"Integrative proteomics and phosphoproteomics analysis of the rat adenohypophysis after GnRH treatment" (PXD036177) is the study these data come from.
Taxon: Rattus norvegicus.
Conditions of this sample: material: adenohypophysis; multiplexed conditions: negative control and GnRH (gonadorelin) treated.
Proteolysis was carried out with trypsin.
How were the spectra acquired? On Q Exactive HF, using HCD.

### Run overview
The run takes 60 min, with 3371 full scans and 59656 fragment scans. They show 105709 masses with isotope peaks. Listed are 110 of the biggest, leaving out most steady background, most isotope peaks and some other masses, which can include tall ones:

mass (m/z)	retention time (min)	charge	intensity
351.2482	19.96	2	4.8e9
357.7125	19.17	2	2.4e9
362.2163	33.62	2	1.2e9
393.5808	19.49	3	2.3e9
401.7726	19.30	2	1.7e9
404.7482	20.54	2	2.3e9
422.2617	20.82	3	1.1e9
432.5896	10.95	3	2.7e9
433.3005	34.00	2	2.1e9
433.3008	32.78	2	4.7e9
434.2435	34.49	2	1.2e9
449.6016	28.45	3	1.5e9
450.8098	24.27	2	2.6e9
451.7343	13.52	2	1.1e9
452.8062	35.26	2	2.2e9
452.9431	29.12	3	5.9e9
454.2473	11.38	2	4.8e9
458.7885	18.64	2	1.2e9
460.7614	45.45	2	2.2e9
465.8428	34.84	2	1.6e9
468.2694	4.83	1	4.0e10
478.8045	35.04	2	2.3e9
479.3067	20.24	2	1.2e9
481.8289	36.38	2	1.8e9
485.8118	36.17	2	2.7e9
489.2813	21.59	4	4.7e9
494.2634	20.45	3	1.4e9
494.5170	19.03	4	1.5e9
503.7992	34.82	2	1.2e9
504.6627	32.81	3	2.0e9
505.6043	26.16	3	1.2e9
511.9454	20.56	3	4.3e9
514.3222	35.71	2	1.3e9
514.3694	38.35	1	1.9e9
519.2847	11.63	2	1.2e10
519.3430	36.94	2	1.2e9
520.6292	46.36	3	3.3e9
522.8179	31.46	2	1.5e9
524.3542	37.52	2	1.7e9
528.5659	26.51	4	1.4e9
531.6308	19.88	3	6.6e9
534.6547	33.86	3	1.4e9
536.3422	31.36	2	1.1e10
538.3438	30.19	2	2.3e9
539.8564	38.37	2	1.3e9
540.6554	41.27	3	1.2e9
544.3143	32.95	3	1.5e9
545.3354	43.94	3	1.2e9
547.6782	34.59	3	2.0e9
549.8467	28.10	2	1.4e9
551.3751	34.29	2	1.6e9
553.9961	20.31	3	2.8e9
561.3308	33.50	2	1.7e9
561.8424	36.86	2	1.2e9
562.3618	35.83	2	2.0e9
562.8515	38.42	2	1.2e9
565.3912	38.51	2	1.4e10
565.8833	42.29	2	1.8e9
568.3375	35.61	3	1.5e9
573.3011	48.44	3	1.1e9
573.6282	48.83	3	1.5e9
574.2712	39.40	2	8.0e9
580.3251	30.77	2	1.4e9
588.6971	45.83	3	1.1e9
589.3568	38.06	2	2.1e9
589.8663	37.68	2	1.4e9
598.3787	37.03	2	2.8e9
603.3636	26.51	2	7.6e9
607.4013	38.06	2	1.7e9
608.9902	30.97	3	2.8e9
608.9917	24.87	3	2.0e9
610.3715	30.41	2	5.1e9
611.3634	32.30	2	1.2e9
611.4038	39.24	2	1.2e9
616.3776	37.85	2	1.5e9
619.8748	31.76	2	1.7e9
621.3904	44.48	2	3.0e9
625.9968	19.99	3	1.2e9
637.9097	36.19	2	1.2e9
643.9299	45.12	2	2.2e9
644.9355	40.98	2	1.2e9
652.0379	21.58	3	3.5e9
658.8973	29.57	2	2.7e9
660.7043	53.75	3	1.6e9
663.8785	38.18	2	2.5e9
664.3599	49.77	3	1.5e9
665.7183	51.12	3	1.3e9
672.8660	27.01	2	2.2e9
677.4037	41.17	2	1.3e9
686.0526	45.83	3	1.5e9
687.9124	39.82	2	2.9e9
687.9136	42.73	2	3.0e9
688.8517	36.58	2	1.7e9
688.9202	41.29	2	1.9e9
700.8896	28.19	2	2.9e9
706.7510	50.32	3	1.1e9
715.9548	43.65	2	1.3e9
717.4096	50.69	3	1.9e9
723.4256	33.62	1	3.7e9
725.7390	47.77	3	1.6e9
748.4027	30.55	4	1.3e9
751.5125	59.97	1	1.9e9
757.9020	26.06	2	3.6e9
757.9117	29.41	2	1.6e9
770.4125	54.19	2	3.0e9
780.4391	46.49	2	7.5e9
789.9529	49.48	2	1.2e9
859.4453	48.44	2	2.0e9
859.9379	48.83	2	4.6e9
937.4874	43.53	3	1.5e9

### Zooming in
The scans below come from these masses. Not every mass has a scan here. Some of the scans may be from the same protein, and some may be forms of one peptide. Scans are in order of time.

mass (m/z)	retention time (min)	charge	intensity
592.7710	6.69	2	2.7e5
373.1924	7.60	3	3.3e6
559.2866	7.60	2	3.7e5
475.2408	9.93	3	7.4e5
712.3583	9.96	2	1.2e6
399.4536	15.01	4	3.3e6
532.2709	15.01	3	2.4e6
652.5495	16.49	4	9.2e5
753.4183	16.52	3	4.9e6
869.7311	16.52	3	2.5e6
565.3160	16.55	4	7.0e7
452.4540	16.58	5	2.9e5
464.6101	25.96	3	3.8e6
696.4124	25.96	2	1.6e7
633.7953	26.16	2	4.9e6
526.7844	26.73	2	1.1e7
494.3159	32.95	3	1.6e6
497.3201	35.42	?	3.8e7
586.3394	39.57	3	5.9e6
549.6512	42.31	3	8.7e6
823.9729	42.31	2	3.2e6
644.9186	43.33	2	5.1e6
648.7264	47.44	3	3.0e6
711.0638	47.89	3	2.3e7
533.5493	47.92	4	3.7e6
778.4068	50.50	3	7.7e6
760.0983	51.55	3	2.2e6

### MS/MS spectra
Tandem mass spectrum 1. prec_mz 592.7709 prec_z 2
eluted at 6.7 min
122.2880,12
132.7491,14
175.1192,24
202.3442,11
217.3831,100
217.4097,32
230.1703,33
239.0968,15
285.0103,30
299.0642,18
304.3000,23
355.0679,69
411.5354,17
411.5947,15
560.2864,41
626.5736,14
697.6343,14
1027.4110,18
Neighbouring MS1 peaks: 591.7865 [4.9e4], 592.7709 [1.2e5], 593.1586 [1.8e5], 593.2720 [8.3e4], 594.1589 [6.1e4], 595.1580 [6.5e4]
Peak assignments: none
Possible identities: no reliable match

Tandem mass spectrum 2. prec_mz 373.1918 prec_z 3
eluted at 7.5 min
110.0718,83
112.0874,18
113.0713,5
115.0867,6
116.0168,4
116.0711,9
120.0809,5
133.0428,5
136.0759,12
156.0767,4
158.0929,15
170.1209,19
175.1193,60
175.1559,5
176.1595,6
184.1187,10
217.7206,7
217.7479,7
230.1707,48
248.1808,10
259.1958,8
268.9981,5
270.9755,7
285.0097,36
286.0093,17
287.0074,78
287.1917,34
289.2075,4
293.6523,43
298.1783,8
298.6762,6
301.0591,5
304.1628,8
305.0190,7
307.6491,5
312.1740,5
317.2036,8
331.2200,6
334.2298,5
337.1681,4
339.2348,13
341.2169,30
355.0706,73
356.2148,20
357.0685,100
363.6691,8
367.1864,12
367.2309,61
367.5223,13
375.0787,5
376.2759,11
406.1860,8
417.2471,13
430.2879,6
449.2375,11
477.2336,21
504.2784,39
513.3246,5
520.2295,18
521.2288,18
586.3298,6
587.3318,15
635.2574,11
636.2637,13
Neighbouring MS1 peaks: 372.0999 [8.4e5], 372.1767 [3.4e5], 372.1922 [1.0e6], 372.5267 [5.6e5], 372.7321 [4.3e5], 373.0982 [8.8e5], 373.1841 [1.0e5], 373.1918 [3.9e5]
Peak assignments:
175.1193,y1
304.1628,y2
417.2471,y3
504.2784,y4
317.2036,b1
477.2336,b2
307.6491,b3^2
158.0929,y1-NH3
289.2075,a1
449.2375,a2
367.1864,prec-H2O^3
110.0718,imm H
112.0874,imm R-NH3
133.0428,imm C(cam)
230.1707,intact tag
367.5223,prec-H2O^3+i
Possible identities: {"(+229.16)-SC(+57.02)HSLER": "firm"}

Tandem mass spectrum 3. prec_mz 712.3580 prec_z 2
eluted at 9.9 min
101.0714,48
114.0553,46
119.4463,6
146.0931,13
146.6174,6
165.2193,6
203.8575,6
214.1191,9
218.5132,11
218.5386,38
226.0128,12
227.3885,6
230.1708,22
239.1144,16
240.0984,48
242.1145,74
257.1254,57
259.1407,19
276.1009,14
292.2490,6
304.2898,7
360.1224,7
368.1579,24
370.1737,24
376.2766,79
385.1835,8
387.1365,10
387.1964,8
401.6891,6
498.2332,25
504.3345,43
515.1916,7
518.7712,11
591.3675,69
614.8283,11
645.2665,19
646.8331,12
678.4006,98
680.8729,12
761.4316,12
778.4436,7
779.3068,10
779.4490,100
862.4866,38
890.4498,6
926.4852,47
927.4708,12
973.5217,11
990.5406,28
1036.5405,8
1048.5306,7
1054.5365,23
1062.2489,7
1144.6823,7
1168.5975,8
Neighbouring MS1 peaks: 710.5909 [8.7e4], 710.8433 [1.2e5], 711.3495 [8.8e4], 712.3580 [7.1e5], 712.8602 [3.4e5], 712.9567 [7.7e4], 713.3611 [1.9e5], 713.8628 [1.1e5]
Peak assignments:
376.2766,y1
504.3345,y2
591.3675,y3
678.4006,y4
779.4490,y5
926.4852,y6
1054.5365,y7
114.0553,b1
242.1145,b2
370.1737,b3
498.2332,b4
645.2665,b5
761.4316,y5-H2O
862.4866,y6-CH4SO
990.5406,y7-CH4SO
1036.5405,y7-H2O
518.7712,y7-H2O^2
646.8331,y9-H2O^2
214.1191,a2
257.1254,internal QQ
276.1009,internal QM(+15.99)
385.1835,internal QQQ
101.0714,imm Q
230.1708,intact tag
Possible identities: {"(+42.01)-AQQQM(+15.99)TSSQK(+229.16)": "firm"}

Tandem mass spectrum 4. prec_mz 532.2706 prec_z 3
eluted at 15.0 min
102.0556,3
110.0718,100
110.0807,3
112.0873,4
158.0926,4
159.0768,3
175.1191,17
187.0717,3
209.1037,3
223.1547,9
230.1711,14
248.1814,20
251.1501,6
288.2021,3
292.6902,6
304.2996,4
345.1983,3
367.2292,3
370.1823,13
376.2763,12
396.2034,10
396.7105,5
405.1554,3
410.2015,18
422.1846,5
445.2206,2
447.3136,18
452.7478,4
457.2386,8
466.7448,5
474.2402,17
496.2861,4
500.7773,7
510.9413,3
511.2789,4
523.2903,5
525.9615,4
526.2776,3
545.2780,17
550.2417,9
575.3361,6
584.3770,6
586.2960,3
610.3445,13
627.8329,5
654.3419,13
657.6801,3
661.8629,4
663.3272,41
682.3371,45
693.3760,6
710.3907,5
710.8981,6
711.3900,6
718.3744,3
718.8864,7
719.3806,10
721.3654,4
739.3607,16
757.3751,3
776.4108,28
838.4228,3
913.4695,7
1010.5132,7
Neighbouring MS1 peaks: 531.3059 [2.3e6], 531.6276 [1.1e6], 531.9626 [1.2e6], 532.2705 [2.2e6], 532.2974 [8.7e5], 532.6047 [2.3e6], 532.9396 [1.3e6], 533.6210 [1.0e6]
Peak assignments:
175.1191,y1
422.1846,y3
550.2417,y4
663.3272,y5
776.4108,y6
913.4695,y7
457.2386,y7^2
474.2402,b2
545.2780,b3
682.3371,b4
410.2015,b5^2
466.7448,b6^2
523.2903,b7^2
158.0926,y1-NH3
405.1554,y3-NH3
654.3419,a4
159.0768,internal DA-CO
187.0717,internal DA
209.1037,internal AH
223.1547,internal HI-CO
251.1501,internal HI
102.0556,imm E
110.0718,imm H
112.0873,imm R-NH3
230.1711,intact tag
Possible identities: {"(+229.16)-EDAHHILQSC(+57.02)R": "firm"}

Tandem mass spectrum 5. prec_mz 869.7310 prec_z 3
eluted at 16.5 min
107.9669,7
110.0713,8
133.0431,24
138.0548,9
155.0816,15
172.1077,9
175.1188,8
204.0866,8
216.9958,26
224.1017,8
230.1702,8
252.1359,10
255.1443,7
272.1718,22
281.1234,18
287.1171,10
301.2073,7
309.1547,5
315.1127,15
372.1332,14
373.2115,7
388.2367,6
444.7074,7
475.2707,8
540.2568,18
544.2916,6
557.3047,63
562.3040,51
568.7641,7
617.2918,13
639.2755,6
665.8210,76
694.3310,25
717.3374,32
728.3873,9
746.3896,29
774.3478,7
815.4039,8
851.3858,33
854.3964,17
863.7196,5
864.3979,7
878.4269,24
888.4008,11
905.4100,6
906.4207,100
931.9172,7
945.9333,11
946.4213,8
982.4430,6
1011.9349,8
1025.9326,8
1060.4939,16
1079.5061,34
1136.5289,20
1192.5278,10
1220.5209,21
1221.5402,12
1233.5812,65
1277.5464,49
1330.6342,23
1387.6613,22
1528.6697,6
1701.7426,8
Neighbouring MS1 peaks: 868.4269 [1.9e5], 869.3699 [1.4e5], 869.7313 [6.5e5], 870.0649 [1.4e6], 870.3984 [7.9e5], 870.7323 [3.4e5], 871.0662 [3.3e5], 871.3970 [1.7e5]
Peak assignments:
175.1188,y1
272.1718,y2
557.3047,y5
717.3374,y6
854.3964,y7
982.4430,y9
1079.5061,y10
540.2568,y10^2
1136.5289,y11
568.7641,y11^2
1233.5812,y12
617.2918,y12^2
1330.6342,y13
665.8210,y13^2
1387.6613,y14
694.3310,y14^2
774.3478,y15^2
1701.7426,y17
851.3858,y17^2
301.2073,b1
388.2367,b2
475.2707,b3
562.3040,b4
746.3896,b6
906.4207,b7
1060.4939,b9
1220.5209,b10
1277.5464,b11
1528.6697,b14
945.9333,b18^2
1025.9326,b19^2
255.1443,y2-NH3
544.2916,b4-H2O
888.4008,b7-H2O
878.4269,a7
1192.5278,a10
863.7196,prec-H2O^3
155.0816,internal PG
252.1359,internal GPP
309.1547,internal GPPG
315.1127,internal C(+57.02)PG
372.1332,internal PGC(+57.02)G
110.0713,imm H
133.0431,imm C(cam)
230.1702,intact tag
Possible identities: {"(+229.16)-ASSSPSC(+57.02)PGC(+57.02)GPPGPGAHC(+57.02)PSTPR": "firm"}

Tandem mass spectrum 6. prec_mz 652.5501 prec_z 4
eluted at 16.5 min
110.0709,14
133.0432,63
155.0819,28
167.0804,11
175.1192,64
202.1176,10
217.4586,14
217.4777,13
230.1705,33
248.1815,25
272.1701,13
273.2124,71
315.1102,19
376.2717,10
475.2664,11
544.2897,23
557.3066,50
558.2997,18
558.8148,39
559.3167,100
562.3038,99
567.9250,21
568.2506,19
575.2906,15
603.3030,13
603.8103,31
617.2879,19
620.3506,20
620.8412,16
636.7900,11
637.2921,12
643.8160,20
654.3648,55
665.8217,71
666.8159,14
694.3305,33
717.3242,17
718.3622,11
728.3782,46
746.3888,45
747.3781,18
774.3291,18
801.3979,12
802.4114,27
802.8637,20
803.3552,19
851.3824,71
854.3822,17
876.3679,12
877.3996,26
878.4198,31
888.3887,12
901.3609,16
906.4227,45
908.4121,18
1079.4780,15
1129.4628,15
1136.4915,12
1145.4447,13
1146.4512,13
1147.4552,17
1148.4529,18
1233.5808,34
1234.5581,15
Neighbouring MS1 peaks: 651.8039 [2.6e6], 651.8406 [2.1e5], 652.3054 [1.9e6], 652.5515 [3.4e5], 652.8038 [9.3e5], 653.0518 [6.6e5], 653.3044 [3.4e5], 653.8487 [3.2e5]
The same neutral mass as scan 5, at another charge and at about the same time. Shared peaks include that scan's y5, y6, y7, y12, y12^2, y13^2, y14^2 and y17^2.
Peak assignments:
175.1192,y1
272.1701,y2
557.3066,y5
717.3242,y6
854.3822,y7
1233.5808,y12
617.2879,y12^2
665.8217,y13^2
694.3305,y14^2
802.8637,y16^2
851.3824,y17^2
567.9250,y17^3
475.2664,b3
562.3038,b4
746.3888,b6
906.4227,b7
908.4121,y8-NH3
544.2897,b4-H2O
728.3782,b6-H2O
273.2124,a1
878.4198,a7
155.0819,internal PG
315.1102,internal C(+57.02)PG
110.0709,imm H
133.0432,imm C(cam)
230.1705,intact tag
Possible identities: {"(+229.16)-ASSSPSC(+57.02)PGC(+57.02)GPPGPGAHC(+57.02)PSTPR": "firm"}

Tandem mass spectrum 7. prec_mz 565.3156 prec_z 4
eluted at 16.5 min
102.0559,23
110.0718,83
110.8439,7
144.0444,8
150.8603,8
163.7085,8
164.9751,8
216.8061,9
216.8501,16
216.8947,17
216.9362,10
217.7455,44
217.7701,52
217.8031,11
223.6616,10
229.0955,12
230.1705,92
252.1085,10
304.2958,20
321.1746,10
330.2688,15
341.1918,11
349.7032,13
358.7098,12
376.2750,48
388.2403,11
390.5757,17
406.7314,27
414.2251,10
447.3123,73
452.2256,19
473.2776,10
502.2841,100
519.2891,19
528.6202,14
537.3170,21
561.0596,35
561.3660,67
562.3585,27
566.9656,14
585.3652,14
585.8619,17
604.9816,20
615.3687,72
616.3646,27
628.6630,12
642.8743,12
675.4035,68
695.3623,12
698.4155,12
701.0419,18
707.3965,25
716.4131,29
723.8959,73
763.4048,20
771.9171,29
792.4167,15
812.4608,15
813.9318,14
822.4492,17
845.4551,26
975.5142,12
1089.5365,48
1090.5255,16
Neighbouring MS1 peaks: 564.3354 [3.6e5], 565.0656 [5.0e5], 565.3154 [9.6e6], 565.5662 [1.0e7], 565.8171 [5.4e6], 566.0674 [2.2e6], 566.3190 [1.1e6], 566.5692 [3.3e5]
Peak assignments:
376.2750,y1
447.3123,y2
561.3660,y3
675.4035,y4
812.4608,y5
406.7314,y5^2
585.3652,y6^2
390.5757,y6^3
642.8743,y7^2
707.3965,y8^2
771.9171,y9^2
822.4492,y10^2
388.2403,b2
502.2841,b3
615.3687,b4
716.4131,b5
845.4551,b6
1089.5365,b8
723.8959,b9^2
792.4167,b10^2
528.6202,b10^3
763.4048,y9-NH3^2
813.9318,y10-NH3^2
698.4155,b5-H2O
561.0596,prec-NH3^4
229.0955,internal NN
252.1085,internal HN
102.0559,imm E
110.0718,imm H
230.1705,intact tag
585.8619,y6^2+i
Possible identities: {"(+229.16)-TGNLTEEDK(+229.16)HNNAK(+229.16)": "firm"}

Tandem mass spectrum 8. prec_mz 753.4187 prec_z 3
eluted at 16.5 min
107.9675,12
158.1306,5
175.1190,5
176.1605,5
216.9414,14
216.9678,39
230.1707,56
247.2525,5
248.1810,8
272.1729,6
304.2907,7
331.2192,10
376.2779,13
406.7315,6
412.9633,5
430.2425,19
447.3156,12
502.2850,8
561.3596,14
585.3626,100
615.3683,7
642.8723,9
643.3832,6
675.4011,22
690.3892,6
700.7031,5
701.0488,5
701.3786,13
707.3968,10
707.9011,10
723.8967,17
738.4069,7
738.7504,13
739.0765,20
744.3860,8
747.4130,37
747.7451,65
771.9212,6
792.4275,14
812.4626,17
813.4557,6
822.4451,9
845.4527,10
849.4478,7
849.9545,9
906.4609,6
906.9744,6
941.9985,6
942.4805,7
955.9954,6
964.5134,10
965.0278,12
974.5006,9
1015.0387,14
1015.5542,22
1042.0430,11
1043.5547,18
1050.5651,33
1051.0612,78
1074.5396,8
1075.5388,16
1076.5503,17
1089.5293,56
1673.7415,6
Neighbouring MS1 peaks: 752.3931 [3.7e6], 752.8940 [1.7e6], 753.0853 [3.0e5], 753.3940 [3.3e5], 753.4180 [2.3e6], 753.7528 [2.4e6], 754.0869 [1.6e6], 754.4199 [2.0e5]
Same neutral mass as scan 7, in a different charge state and at about the same time. The peaks in common include that scan's y4, y5, y5^2, y6^2, y7^2, y8^2, y9^2 and y10^2.
Peak assignments:
376.2779,y1
447.3156,y2
561.3596,y3
675.4011,y4
812.4626,y5
406.7315,y5^2
585.3626,y6^2
642.8723,y7^2
707.3968,y8^2
771.9212,y9^2
822.4451,y10^2
964.5134,y13^2
331.2192,b1
502.2850,b3
615.3683,b4
845.4527,b6
974.5006,b7
1089.5293,b8
723.8967,b9^2
792.4275,b10^2
849.4478,b11^2
906.4609,b12^2
941.9985,b13^2
955.9954,y13-NH3^2
747.4130,prec-H2O^3
747.7451,prec-NH3^3
230.1707,intact tag
707.9011,y8^2+i
849.9545,b11^2+i
Possible identities: {"(+229.16)-TGNLTEEDK(+229.16)HNNAK(+229.16)": "firm"}

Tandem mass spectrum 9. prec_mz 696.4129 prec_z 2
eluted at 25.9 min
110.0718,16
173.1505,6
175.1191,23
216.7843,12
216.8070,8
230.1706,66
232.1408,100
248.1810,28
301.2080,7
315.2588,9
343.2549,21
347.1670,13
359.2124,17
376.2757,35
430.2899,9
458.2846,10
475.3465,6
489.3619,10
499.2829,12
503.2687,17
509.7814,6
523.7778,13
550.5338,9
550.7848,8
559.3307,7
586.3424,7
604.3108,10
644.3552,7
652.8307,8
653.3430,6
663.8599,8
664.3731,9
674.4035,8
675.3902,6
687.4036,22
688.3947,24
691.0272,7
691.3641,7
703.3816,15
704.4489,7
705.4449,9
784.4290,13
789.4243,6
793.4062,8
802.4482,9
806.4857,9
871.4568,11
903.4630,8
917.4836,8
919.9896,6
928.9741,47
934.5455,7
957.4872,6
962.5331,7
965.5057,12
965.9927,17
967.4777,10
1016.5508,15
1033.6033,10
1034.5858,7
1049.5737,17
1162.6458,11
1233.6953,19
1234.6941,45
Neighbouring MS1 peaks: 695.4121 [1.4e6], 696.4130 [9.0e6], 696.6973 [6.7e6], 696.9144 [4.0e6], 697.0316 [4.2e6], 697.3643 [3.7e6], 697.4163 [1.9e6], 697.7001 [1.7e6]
Peak assignments:
376.2757,y1
475.3465,y2
704.4489,y4
962.5331,y6
1049.5737,y7
343.2549,b1
430.2899,b2
559.3307,b3
789.4243,b5
917.4836,b6
1016.5508,b7
315.2588,a1
687.4036,prec-H2O^2
230.1706,intact tag
Possible identities: {"(+229.16)-LSEETQVK(+229.16)": "good"}

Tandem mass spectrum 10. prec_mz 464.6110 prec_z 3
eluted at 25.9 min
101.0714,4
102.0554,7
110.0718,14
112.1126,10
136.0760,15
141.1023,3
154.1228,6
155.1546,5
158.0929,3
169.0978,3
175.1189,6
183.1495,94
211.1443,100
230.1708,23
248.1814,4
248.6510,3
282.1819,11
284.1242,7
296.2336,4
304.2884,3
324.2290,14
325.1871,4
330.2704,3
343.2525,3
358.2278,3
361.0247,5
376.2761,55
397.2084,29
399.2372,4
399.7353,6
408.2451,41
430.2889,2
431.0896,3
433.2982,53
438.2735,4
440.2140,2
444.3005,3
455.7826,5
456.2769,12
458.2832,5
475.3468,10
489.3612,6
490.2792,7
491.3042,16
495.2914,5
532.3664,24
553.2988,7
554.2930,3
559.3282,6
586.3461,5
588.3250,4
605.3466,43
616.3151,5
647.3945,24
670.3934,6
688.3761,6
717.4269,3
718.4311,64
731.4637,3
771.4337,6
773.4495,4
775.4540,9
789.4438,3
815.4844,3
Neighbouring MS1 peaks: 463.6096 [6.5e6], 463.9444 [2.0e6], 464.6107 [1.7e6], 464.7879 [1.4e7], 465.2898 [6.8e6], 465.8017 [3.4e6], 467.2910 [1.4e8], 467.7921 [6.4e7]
The same neutral mass as scan 9, in a different charge state and at about the same time. Shared peaks include scan 9's b1, b2, b3, y1 and y2.
Peak assignments:
376.2761,y1
475.3468,y2
343.2525,b1
430.2889,b2
559.3282,b3
688.3761,b4
815.4844,y5-H2O
408.2451,y5-H2O^2
101.0714,imm Q
102.0554,imm E
230.1708,intact tag
Possible identities: {"(+229.16)-LSEETQVK(+229.16)": "fair"}

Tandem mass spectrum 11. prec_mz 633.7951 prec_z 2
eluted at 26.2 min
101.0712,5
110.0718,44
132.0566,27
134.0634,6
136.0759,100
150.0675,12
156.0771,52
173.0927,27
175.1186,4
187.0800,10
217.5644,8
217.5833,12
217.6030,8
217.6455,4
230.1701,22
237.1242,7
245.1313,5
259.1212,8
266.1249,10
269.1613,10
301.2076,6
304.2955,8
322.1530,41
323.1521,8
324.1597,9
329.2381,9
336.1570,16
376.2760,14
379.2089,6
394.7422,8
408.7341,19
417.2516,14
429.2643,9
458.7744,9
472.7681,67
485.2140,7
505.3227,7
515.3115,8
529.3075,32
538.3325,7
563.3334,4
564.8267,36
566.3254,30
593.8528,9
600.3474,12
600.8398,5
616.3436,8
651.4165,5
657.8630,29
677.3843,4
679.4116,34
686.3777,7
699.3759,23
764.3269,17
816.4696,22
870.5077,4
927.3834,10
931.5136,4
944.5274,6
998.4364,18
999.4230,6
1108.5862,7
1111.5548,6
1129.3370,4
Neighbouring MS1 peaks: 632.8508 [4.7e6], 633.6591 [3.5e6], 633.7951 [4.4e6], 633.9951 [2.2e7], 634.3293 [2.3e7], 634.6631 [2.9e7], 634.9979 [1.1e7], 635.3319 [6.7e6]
Peak assignments: none
Possible identities: not identified

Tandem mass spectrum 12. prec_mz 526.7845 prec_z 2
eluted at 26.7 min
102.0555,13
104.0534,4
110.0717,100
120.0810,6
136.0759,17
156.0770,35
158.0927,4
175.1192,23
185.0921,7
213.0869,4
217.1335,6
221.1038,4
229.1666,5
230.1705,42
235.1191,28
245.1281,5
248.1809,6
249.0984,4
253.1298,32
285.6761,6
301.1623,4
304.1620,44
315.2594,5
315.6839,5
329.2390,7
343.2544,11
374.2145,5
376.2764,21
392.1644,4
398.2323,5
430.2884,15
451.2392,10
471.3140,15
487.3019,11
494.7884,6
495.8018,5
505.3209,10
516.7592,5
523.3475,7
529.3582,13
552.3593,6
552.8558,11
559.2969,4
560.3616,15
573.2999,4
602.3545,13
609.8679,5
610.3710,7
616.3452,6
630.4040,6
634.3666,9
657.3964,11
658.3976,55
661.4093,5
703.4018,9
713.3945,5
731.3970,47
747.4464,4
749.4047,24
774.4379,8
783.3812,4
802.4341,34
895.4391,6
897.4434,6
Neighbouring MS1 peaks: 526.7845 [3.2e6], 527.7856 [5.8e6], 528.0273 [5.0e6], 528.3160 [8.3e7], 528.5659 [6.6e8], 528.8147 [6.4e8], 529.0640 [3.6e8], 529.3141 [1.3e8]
Peak assignments:
175.1192,y1
304.1620,y2
343.2544,b1
430.2884,b2
749.4047,b5
158.0927,y1-NH3
731.3970,b5-H2O
315.2594,a1
102.0555,imm E
120.0810,imm F
230.1705,intact tag
Possible identities: {"(+229.16)-ISGFDER": "firm"}

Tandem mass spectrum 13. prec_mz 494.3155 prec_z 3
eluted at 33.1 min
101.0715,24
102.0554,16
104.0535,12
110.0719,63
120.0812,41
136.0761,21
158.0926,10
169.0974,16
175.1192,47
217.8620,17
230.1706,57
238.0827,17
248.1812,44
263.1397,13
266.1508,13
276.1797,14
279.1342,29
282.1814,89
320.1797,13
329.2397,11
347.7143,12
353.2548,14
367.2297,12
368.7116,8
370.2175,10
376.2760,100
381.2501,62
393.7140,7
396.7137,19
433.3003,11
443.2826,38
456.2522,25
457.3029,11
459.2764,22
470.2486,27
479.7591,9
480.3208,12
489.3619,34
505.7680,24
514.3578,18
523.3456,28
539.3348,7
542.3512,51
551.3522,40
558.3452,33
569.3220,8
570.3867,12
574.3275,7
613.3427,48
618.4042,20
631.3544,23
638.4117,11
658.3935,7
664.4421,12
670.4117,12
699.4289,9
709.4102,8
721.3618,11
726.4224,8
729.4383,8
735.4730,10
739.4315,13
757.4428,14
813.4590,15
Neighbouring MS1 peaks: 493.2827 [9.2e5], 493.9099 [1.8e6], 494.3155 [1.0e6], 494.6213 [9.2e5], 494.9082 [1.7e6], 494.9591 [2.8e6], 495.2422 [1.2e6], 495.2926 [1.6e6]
Peak assignments:
376.2760,y1
489.3619,y2
618.4042,y3
367.2297,b1
551.3522,b3
276.1797,b3^2
664.4421,b4
735.4730,b5
729.4383,y4-NH3
101.0715,imm Q
102.0554,imm E
110.0719,imm H
230.1706,intact tag
Possible identities: {"(+229.16)-HLAIAQELK(+229.16)": "firm"}

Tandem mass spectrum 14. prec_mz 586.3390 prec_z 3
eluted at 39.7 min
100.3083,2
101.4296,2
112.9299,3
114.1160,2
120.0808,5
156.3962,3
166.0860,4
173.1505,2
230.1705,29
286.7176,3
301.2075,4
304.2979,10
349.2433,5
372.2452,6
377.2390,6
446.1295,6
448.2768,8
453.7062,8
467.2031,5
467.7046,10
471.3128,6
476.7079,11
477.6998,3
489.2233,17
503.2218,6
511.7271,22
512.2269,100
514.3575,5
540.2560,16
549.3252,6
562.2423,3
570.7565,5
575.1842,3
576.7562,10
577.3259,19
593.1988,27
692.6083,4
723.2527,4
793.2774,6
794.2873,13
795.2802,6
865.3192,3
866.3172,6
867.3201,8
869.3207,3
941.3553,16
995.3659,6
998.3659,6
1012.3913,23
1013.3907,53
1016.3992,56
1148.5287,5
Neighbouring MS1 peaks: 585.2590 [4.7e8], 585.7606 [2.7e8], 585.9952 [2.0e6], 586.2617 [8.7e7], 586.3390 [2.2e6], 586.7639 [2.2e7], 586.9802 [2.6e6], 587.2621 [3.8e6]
Peak assignments: none
Possible identities: no confident match

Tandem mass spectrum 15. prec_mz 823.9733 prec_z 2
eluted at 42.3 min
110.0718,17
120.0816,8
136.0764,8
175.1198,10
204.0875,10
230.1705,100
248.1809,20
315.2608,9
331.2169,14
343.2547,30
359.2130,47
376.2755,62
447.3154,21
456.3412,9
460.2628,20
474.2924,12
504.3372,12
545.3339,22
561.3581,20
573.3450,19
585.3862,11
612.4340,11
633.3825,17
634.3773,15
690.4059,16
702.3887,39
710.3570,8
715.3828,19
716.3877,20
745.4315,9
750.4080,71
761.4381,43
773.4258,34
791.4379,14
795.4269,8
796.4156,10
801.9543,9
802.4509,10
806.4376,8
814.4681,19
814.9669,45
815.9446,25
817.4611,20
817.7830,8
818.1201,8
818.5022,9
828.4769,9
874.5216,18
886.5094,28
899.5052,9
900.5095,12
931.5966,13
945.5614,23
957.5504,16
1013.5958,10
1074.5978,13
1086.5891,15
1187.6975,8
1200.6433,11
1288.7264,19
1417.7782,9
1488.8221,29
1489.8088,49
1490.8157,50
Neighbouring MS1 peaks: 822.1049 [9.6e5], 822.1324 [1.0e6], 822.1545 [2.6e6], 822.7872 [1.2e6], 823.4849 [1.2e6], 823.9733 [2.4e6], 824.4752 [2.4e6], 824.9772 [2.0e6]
Peak assignments:
376.2755,y1
447.3154,y2
561.3581,y3
690.4059,y4
761.4381,y5
874.5216,y6
945.5614,y7
1074.5978,y8
1187.6975,y9
1288.7264,y10
359.2130,b1
460.2628,b2
573.3450,b3
702.3887,b4
773.4258,b5
886.5094,b6
957.5504,b7
1086.5891,b8
1200.6433,b9
331.2169,a1
745.4315,a5
814.9669,prec-H2O^2
230.1705,intact tag
Possible identities: {"(+229.16)-ETLEAIAENAK(+229.16)": "firm"}

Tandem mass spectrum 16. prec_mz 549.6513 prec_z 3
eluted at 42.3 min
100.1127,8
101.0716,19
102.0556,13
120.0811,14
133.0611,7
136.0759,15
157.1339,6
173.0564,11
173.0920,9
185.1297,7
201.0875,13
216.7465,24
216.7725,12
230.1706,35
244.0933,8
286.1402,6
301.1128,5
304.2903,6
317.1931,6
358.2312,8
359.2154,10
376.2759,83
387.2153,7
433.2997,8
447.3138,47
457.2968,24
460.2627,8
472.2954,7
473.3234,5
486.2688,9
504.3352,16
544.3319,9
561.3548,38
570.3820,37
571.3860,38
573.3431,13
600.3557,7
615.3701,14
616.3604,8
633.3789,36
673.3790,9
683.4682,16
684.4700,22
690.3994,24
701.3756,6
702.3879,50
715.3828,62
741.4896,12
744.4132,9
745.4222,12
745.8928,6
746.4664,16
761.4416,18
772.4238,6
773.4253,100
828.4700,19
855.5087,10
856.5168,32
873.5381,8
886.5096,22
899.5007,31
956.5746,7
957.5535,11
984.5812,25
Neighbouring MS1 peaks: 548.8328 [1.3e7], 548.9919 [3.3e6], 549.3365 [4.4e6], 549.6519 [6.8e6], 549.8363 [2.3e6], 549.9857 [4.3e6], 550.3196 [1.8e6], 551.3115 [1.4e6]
Same neutral mass as scan 15, at another charge and at about the same time. Shared peaks include that scan's b5, b6, b7, y1, y2, y3, y4 and y5.
Peak assignments:
376.2759,y1
447.3138,y2
561.3548,y3
690.3994,y4
761.4416,y5
359.2154,b1
460.2627,b2
573.3431,b3
702.3879,b4
773.4253,b5
886.5096,b6
957.5535,b7
544.3319,y3-NH3
673.3790,y4-NH3
744.4132,y5-NH3
856.5168,y6-H2O
157.1339,internal AI-CO
173.0920,internal EA-CO
185.1297,internal AI
201.0875,internal EA
244.0933,internal EN
102.0556,imm E
230.1706,intact tag
Possible identities: {"(+229.16)-ETLEAIAENAK(+229.16)": "firm"}

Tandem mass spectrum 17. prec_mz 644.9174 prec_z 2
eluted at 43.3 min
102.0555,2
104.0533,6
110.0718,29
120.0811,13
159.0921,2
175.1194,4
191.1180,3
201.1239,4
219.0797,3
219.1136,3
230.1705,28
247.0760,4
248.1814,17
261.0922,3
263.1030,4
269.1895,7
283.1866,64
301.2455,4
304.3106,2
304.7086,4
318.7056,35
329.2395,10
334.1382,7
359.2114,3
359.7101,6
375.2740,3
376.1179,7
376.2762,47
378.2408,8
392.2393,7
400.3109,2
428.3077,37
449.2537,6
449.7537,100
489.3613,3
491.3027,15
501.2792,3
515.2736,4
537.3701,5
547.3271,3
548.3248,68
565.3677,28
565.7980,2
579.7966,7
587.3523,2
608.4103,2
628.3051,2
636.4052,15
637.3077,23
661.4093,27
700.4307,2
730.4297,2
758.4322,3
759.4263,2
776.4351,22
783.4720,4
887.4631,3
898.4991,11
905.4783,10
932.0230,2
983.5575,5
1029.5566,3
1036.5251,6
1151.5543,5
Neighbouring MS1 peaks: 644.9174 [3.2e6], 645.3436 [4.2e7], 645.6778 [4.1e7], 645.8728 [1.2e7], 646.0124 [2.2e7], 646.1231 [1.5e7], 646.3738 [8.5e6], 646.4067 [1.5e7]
Peak assignments: none
Possible identities: none found
Several fragments fit a peptide of similar m/z: (+229.16)-VVHAFDMEDLGDK(+229.16) [z=3] - y1 376.2762, b2 428.3077, y2 491.3027, y3 548.3248, b3 565.3677, b4 636.4052, y4 661.4093, y5 776.4351, b5 783.4720, b6 898.4991, y6 905.4783, y7 1036.5251

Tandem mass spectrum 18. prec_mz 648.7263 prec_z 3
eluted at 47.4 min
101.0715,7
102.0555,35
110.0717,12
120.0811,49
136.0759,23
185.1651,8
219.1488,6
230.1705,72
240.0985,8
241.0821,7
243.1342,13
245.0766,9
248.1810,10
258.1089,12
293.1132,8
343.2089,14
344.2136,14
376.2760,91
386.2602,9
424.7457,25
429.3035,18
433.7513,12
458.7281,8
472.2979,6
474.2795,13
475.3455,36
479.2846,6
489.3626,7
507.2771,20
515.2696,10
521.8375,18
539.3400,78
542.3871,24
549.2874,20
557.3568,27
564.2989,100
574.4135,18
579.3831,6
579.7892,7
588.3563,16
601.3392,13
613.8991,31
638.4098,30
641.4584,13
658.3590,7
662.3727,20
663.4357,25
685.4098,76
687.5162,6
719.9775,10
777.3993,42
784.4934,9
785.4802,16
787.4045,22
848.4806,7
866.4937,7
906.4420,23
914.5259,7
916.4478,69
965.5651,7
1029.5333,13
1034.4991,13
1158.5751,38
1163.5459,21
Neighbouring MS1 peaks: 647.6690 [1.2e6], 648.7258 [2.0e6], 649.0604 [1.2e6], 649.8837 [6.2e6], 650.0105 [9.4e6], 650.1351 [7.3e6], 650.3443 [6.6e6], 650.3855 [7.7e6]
Peak assignments:
376.2760,y1
475.3455,y2
574.4135,y3
579.3831,b3
866.4937,b6
433.7513,b6^2
965.5651,b7
848.4806,b6-H2O
424.7457,b6-H2O^2
474.2795,b7-H2O^2
102.0555,imm E
110.0717,imm H
136.0759,imm Y
230.1705,intact tag
Possible identities: {"(+229.16)-HVIAESVYELVVK(+229.16)": "firm"}

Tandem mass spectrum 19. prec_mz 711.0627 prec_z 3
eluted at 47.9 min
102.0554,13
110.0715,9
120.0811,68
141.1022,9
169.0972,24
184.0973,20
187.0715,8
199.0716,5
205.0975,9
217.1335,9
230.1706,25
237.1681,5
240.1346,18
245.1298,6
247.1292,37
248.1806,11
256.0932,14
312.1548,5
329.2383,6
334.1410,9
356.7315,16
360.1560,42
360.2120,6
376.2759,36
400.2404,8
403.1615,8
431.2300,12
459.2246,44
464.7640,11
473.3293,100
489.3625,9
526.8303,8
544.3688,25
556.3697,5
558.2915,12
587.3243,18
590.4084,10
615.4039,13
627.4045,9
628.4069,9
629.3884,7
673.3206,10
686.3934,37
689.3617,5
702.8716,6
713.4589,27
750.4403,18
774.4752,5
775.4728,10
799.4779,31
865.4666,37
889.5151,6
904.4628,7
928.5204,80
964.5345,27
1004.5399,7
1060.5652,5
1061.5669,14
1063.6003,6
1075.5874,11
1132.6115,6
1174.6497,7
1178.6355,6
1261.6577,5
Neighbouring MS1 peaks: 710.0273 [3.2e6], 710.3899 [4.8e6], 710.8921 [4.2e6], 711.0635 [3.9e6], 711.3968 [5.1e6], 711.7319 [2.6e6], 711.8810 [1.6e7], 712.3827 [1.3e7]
Peak assignments:
376.2759,y1
473.3293,y2
237.1681,y2^2
544.3688,y3
615.4039,y4
356.7315,y5^2
587.3243,b3
686.3934,b4
799.4779,b5
928.5204,b6
1075.5874,b7
1132.6115,b8
1261.6577,b9
141.1022,internal AP-CO
169.0972,internal AP
187.0715,internal GE
205.0975,internal FG
240.1346,internal APA
334.1410,internal EFG
102.0554,imm E
120.0811,imm F
230.1706,intact tag
Possible identities: {"(+229.16)-EIDVLEFGESAPAAPK(+229.16)": "firm"}

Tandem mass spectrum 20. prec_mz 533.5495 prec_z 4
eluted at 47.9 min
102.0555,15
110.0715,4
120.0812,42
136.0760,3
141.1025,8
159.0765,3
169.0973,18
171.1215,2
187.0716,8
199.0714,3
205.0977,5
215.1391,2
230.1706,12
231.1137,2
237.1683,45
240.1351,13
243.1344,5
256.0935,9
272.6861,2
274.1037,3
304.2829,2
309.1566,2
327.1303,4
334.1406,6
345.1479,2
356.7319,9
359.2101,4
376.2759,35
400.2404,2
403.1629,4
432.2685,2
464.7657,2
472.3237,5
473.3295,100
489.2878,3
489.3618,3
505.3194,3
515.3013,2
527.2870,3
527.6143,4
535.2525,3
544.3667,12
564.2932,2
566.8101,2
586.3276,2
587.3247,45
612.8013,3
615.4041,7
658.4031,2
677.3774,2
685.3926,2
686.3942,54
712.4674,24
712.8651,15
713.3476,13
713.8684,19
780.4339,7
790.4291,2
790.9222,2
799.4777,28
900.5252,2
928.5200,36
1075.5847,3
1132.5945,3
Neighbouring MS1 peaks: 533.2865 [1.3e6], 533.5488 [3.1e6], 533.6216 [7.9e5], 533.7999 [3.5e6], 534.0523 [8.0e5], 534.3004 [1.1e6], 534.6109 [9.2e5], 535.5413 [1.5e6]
Same neutral mass as scan 19, in a different charge state and at about the same time. Shared peaks include scan 19's b6, b7, y1, y2, y2^2, y3, y4 and y5^2.
Peak assignments:
376.2759,y1
473.3295,y2
237.1683,y2^2
544.3667,y3
272.6861,y3^2
615.4041,y4
356.7319,y5^2
359.2101,b1
587.3247,b3
686.3942,b4
799.4777,b5
928.5200,b6
1075.5847,b7
658.4031,a4
900.5252,a6
141.1025,internal AP-CO
159.0765,internal SA
169.0973,internal AP
187.0716,internal GE
205.0977,internal FG
215.1391,internal LE-CO
240.1351,internal APA
243.1344,internal LE
256.0935,internal GES-H2O
274.1037,internal GES
334.1406,internal EFG
102.0555,imm E
120.0812,imm F
230.1706,intact tag
Possible identities: {"(+229.16)-EIDVLEFGESAPAAPK(+229.16)": "firm"}

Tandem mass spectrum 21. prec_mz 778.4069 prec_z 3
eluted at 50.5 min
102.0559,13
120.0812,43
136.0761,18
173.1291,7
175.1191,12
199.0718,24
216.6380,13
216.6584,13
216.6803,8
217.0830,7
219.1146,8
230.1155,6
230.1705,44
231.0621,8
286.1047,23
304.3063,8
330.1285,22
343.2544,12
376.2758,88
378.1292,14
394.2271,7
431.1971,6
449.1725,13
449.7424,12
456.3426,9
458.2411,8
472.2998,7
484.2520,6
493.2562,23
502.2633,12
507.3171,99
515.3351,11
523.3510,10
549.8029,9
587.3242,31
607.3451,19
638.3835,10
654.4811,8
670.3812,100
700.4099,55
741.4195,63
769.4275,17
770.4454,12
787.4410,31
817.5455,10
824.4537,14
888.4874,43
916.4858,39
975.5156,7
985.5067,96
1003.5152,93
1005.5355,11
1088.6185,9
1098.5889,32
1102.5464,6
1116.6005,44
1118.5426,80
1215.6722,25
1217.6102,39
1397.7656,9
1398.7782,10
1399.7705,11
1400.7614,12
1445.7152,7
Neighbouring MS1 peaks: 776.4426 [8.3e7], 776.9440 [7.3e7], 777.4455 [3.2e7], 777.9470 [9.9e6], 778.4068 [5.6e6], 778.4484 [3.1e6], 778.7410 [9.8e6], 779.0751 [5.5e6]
Peak assignments: none
Possible identities: no reliable match

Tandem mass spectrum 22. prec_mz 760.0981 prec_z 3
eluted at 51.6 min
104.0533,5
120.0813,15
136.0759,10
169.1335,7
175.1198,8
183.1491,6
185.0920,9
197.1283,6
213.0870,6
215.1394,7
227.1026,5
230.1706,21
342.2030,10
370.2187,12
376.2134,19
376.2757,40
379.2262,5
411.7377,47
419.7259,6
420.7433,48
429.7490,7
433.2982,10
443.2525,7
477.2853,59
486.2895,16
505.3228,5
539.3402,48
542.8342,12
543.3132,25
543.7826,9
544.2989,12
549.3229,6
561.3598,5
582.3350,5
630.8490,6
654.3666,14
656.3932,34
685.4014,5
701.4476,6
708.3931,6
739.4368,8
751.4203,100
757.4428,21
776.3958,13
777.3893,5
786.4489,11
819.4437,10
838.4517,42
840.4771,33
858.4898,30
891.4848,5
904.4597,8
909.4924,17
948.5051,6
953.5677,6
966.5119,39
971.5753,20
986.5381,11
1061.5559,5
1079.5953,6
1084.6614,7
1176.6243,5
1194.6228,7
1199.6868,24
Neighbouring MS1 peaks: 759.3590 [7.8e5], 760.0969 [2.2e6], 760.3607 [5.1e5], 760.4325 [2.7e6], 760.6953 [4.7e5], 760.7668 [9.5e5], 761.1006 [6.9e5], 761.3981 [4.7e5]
Peak assignments:
376.2757,y1
539.3402,y2
654.3666,y3
751.4203,y4
376.2134,y4^2
838.4517,y5
419.7259,y5^2
909.4924,y6
966.5119,y7
1079.5953,y8
1194.6228,y9
543.3132,b4
656.3932,b5
757.4428,b6
858.4898,b7
971.5753,b8
1084.6614,b9
1199.6868,b10
891.4848,y6-H2O
948.5051,y7-H2O
739.4368,b6-H2O
840.4771,b7-H2O
953.5677,b8-H2O
185.0920,internal SP
197.1283,internal LT-H2O
213.0870,internal PD
215.1394,internal LT
342.2030,internal LLD
443.2525,internal TLLD
136.0759,imm Y
230.1706,intact tag
Possible identities: {"(+229.16)-NAGALTTLLDLGASPDYK(+229.16)": "firm"}

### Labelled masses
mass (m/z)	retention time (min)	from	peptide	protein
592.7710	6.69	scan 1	unknown	-
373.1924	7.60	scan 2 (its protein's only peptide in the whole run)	(+229.16)-SC(+57.02)HSLER	Fbxl20 (rests on one peptide)
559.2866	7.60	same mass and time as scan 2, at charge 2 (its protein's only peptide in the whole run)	(+229.16)-SC(+57.02)HSLER	Fbxl20 (rests on one peptide)
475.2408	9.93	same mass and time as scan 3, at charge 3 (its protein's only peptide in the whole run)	(+42.01)-AQQQM(+15.99)TSSQK(+229.16)	Ube2r2 (rests on one peptide)
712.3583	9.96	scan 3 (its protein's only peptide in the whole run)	(+42.01)-AQQQM(+15.99)TSSQK(+229.16)	Ube2r2 (rests on one peptide)
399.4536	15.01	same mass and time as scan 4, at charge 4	(+229.16)-EDAHHILQSC(+57.02)R	Prkdc
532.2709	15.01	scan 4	(+229.16)-EDAHHILQSC(+57.02)R	Prkdc
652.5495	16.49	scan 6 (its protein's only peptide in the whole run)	(+229.16)-ASSSPSC(+57.02)PGC(+57.02)GPPGPGAHC(+57.02)PSTPR	Nt5dc2 (rests on one peptide)
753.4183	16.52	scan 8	(+229.16)-TGNLTEEDK(+229.16)HNNAK(+229.16)	Pls3
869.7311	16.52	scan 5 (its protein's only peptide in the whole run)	(+229.16)-ASSSPSC(+57.02)PGC(+57.02)GPPGPGAHC(+57.02)PSTPR	Nt5dc2 (rests on one peptide)
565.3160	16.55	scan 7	(+229.16)-TGNLTEEDK(+229.16)HNNAK(+229.16)	Pls3
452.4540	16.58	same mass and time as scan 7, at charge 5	(+229.16)-TGNLTEEDK(+229.16)HNNAK(+229.16)	Pls3
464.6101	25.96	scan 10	(+229.16)-LSEETQVK(+229.16) (uncertain)	Prkdc, if the peptide is right
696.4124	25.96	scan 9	(+229.16)-LSEETQVK(+229.16)	Prkdc
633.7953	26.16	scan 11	unknown	-
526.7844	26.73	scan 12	(+229.16)-ISGFDER	Prkdc
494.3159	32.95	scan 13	(+229.16)-HLAIAQELK(+229.16)	a variant or close relative of Gpsm1
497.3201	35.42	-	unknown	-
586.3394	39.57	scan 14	unknown	-
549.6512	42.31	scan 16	(+229.16)-ETLEAIAENAK(+229.16)	Trnt1
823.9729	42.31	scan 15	(+229.16)-ETLEAIAENAK(+229.16)	Trnt1
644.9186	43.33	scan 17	unknown	-
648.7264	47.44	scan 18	(+229.16)-HVIAESVYELVVK(+229.16)	Prkdc
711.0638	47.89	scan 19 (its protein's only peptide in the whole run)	(+229.16)-EIDVLEFGESAPAAPK(+229.16)	Palm (rests on one peptide)
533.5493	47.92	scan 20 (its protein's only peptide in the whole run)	(+229.16)-EIDVLEFGESAPAAPK(+229.16)	Palm (rests on one peptide)
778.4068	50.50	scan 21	unknown	-
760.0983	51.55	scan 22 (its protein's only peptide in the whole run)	(+229.16)-NAGALTTLLDLGASPDYK(+229.16)	Shank3 (rests on one peptide)

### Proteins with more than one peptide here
- Scans 4, 9, 12 and 18: 4 peptides of DNA-dependent protein kinase catalytic subunit (Prkdc, D3ZTN0). These scans cover residues 2329-2341, 3223-3233, 3717-3723 and 4096-4103 of its 4126 residues. Scan 10 may belong here too.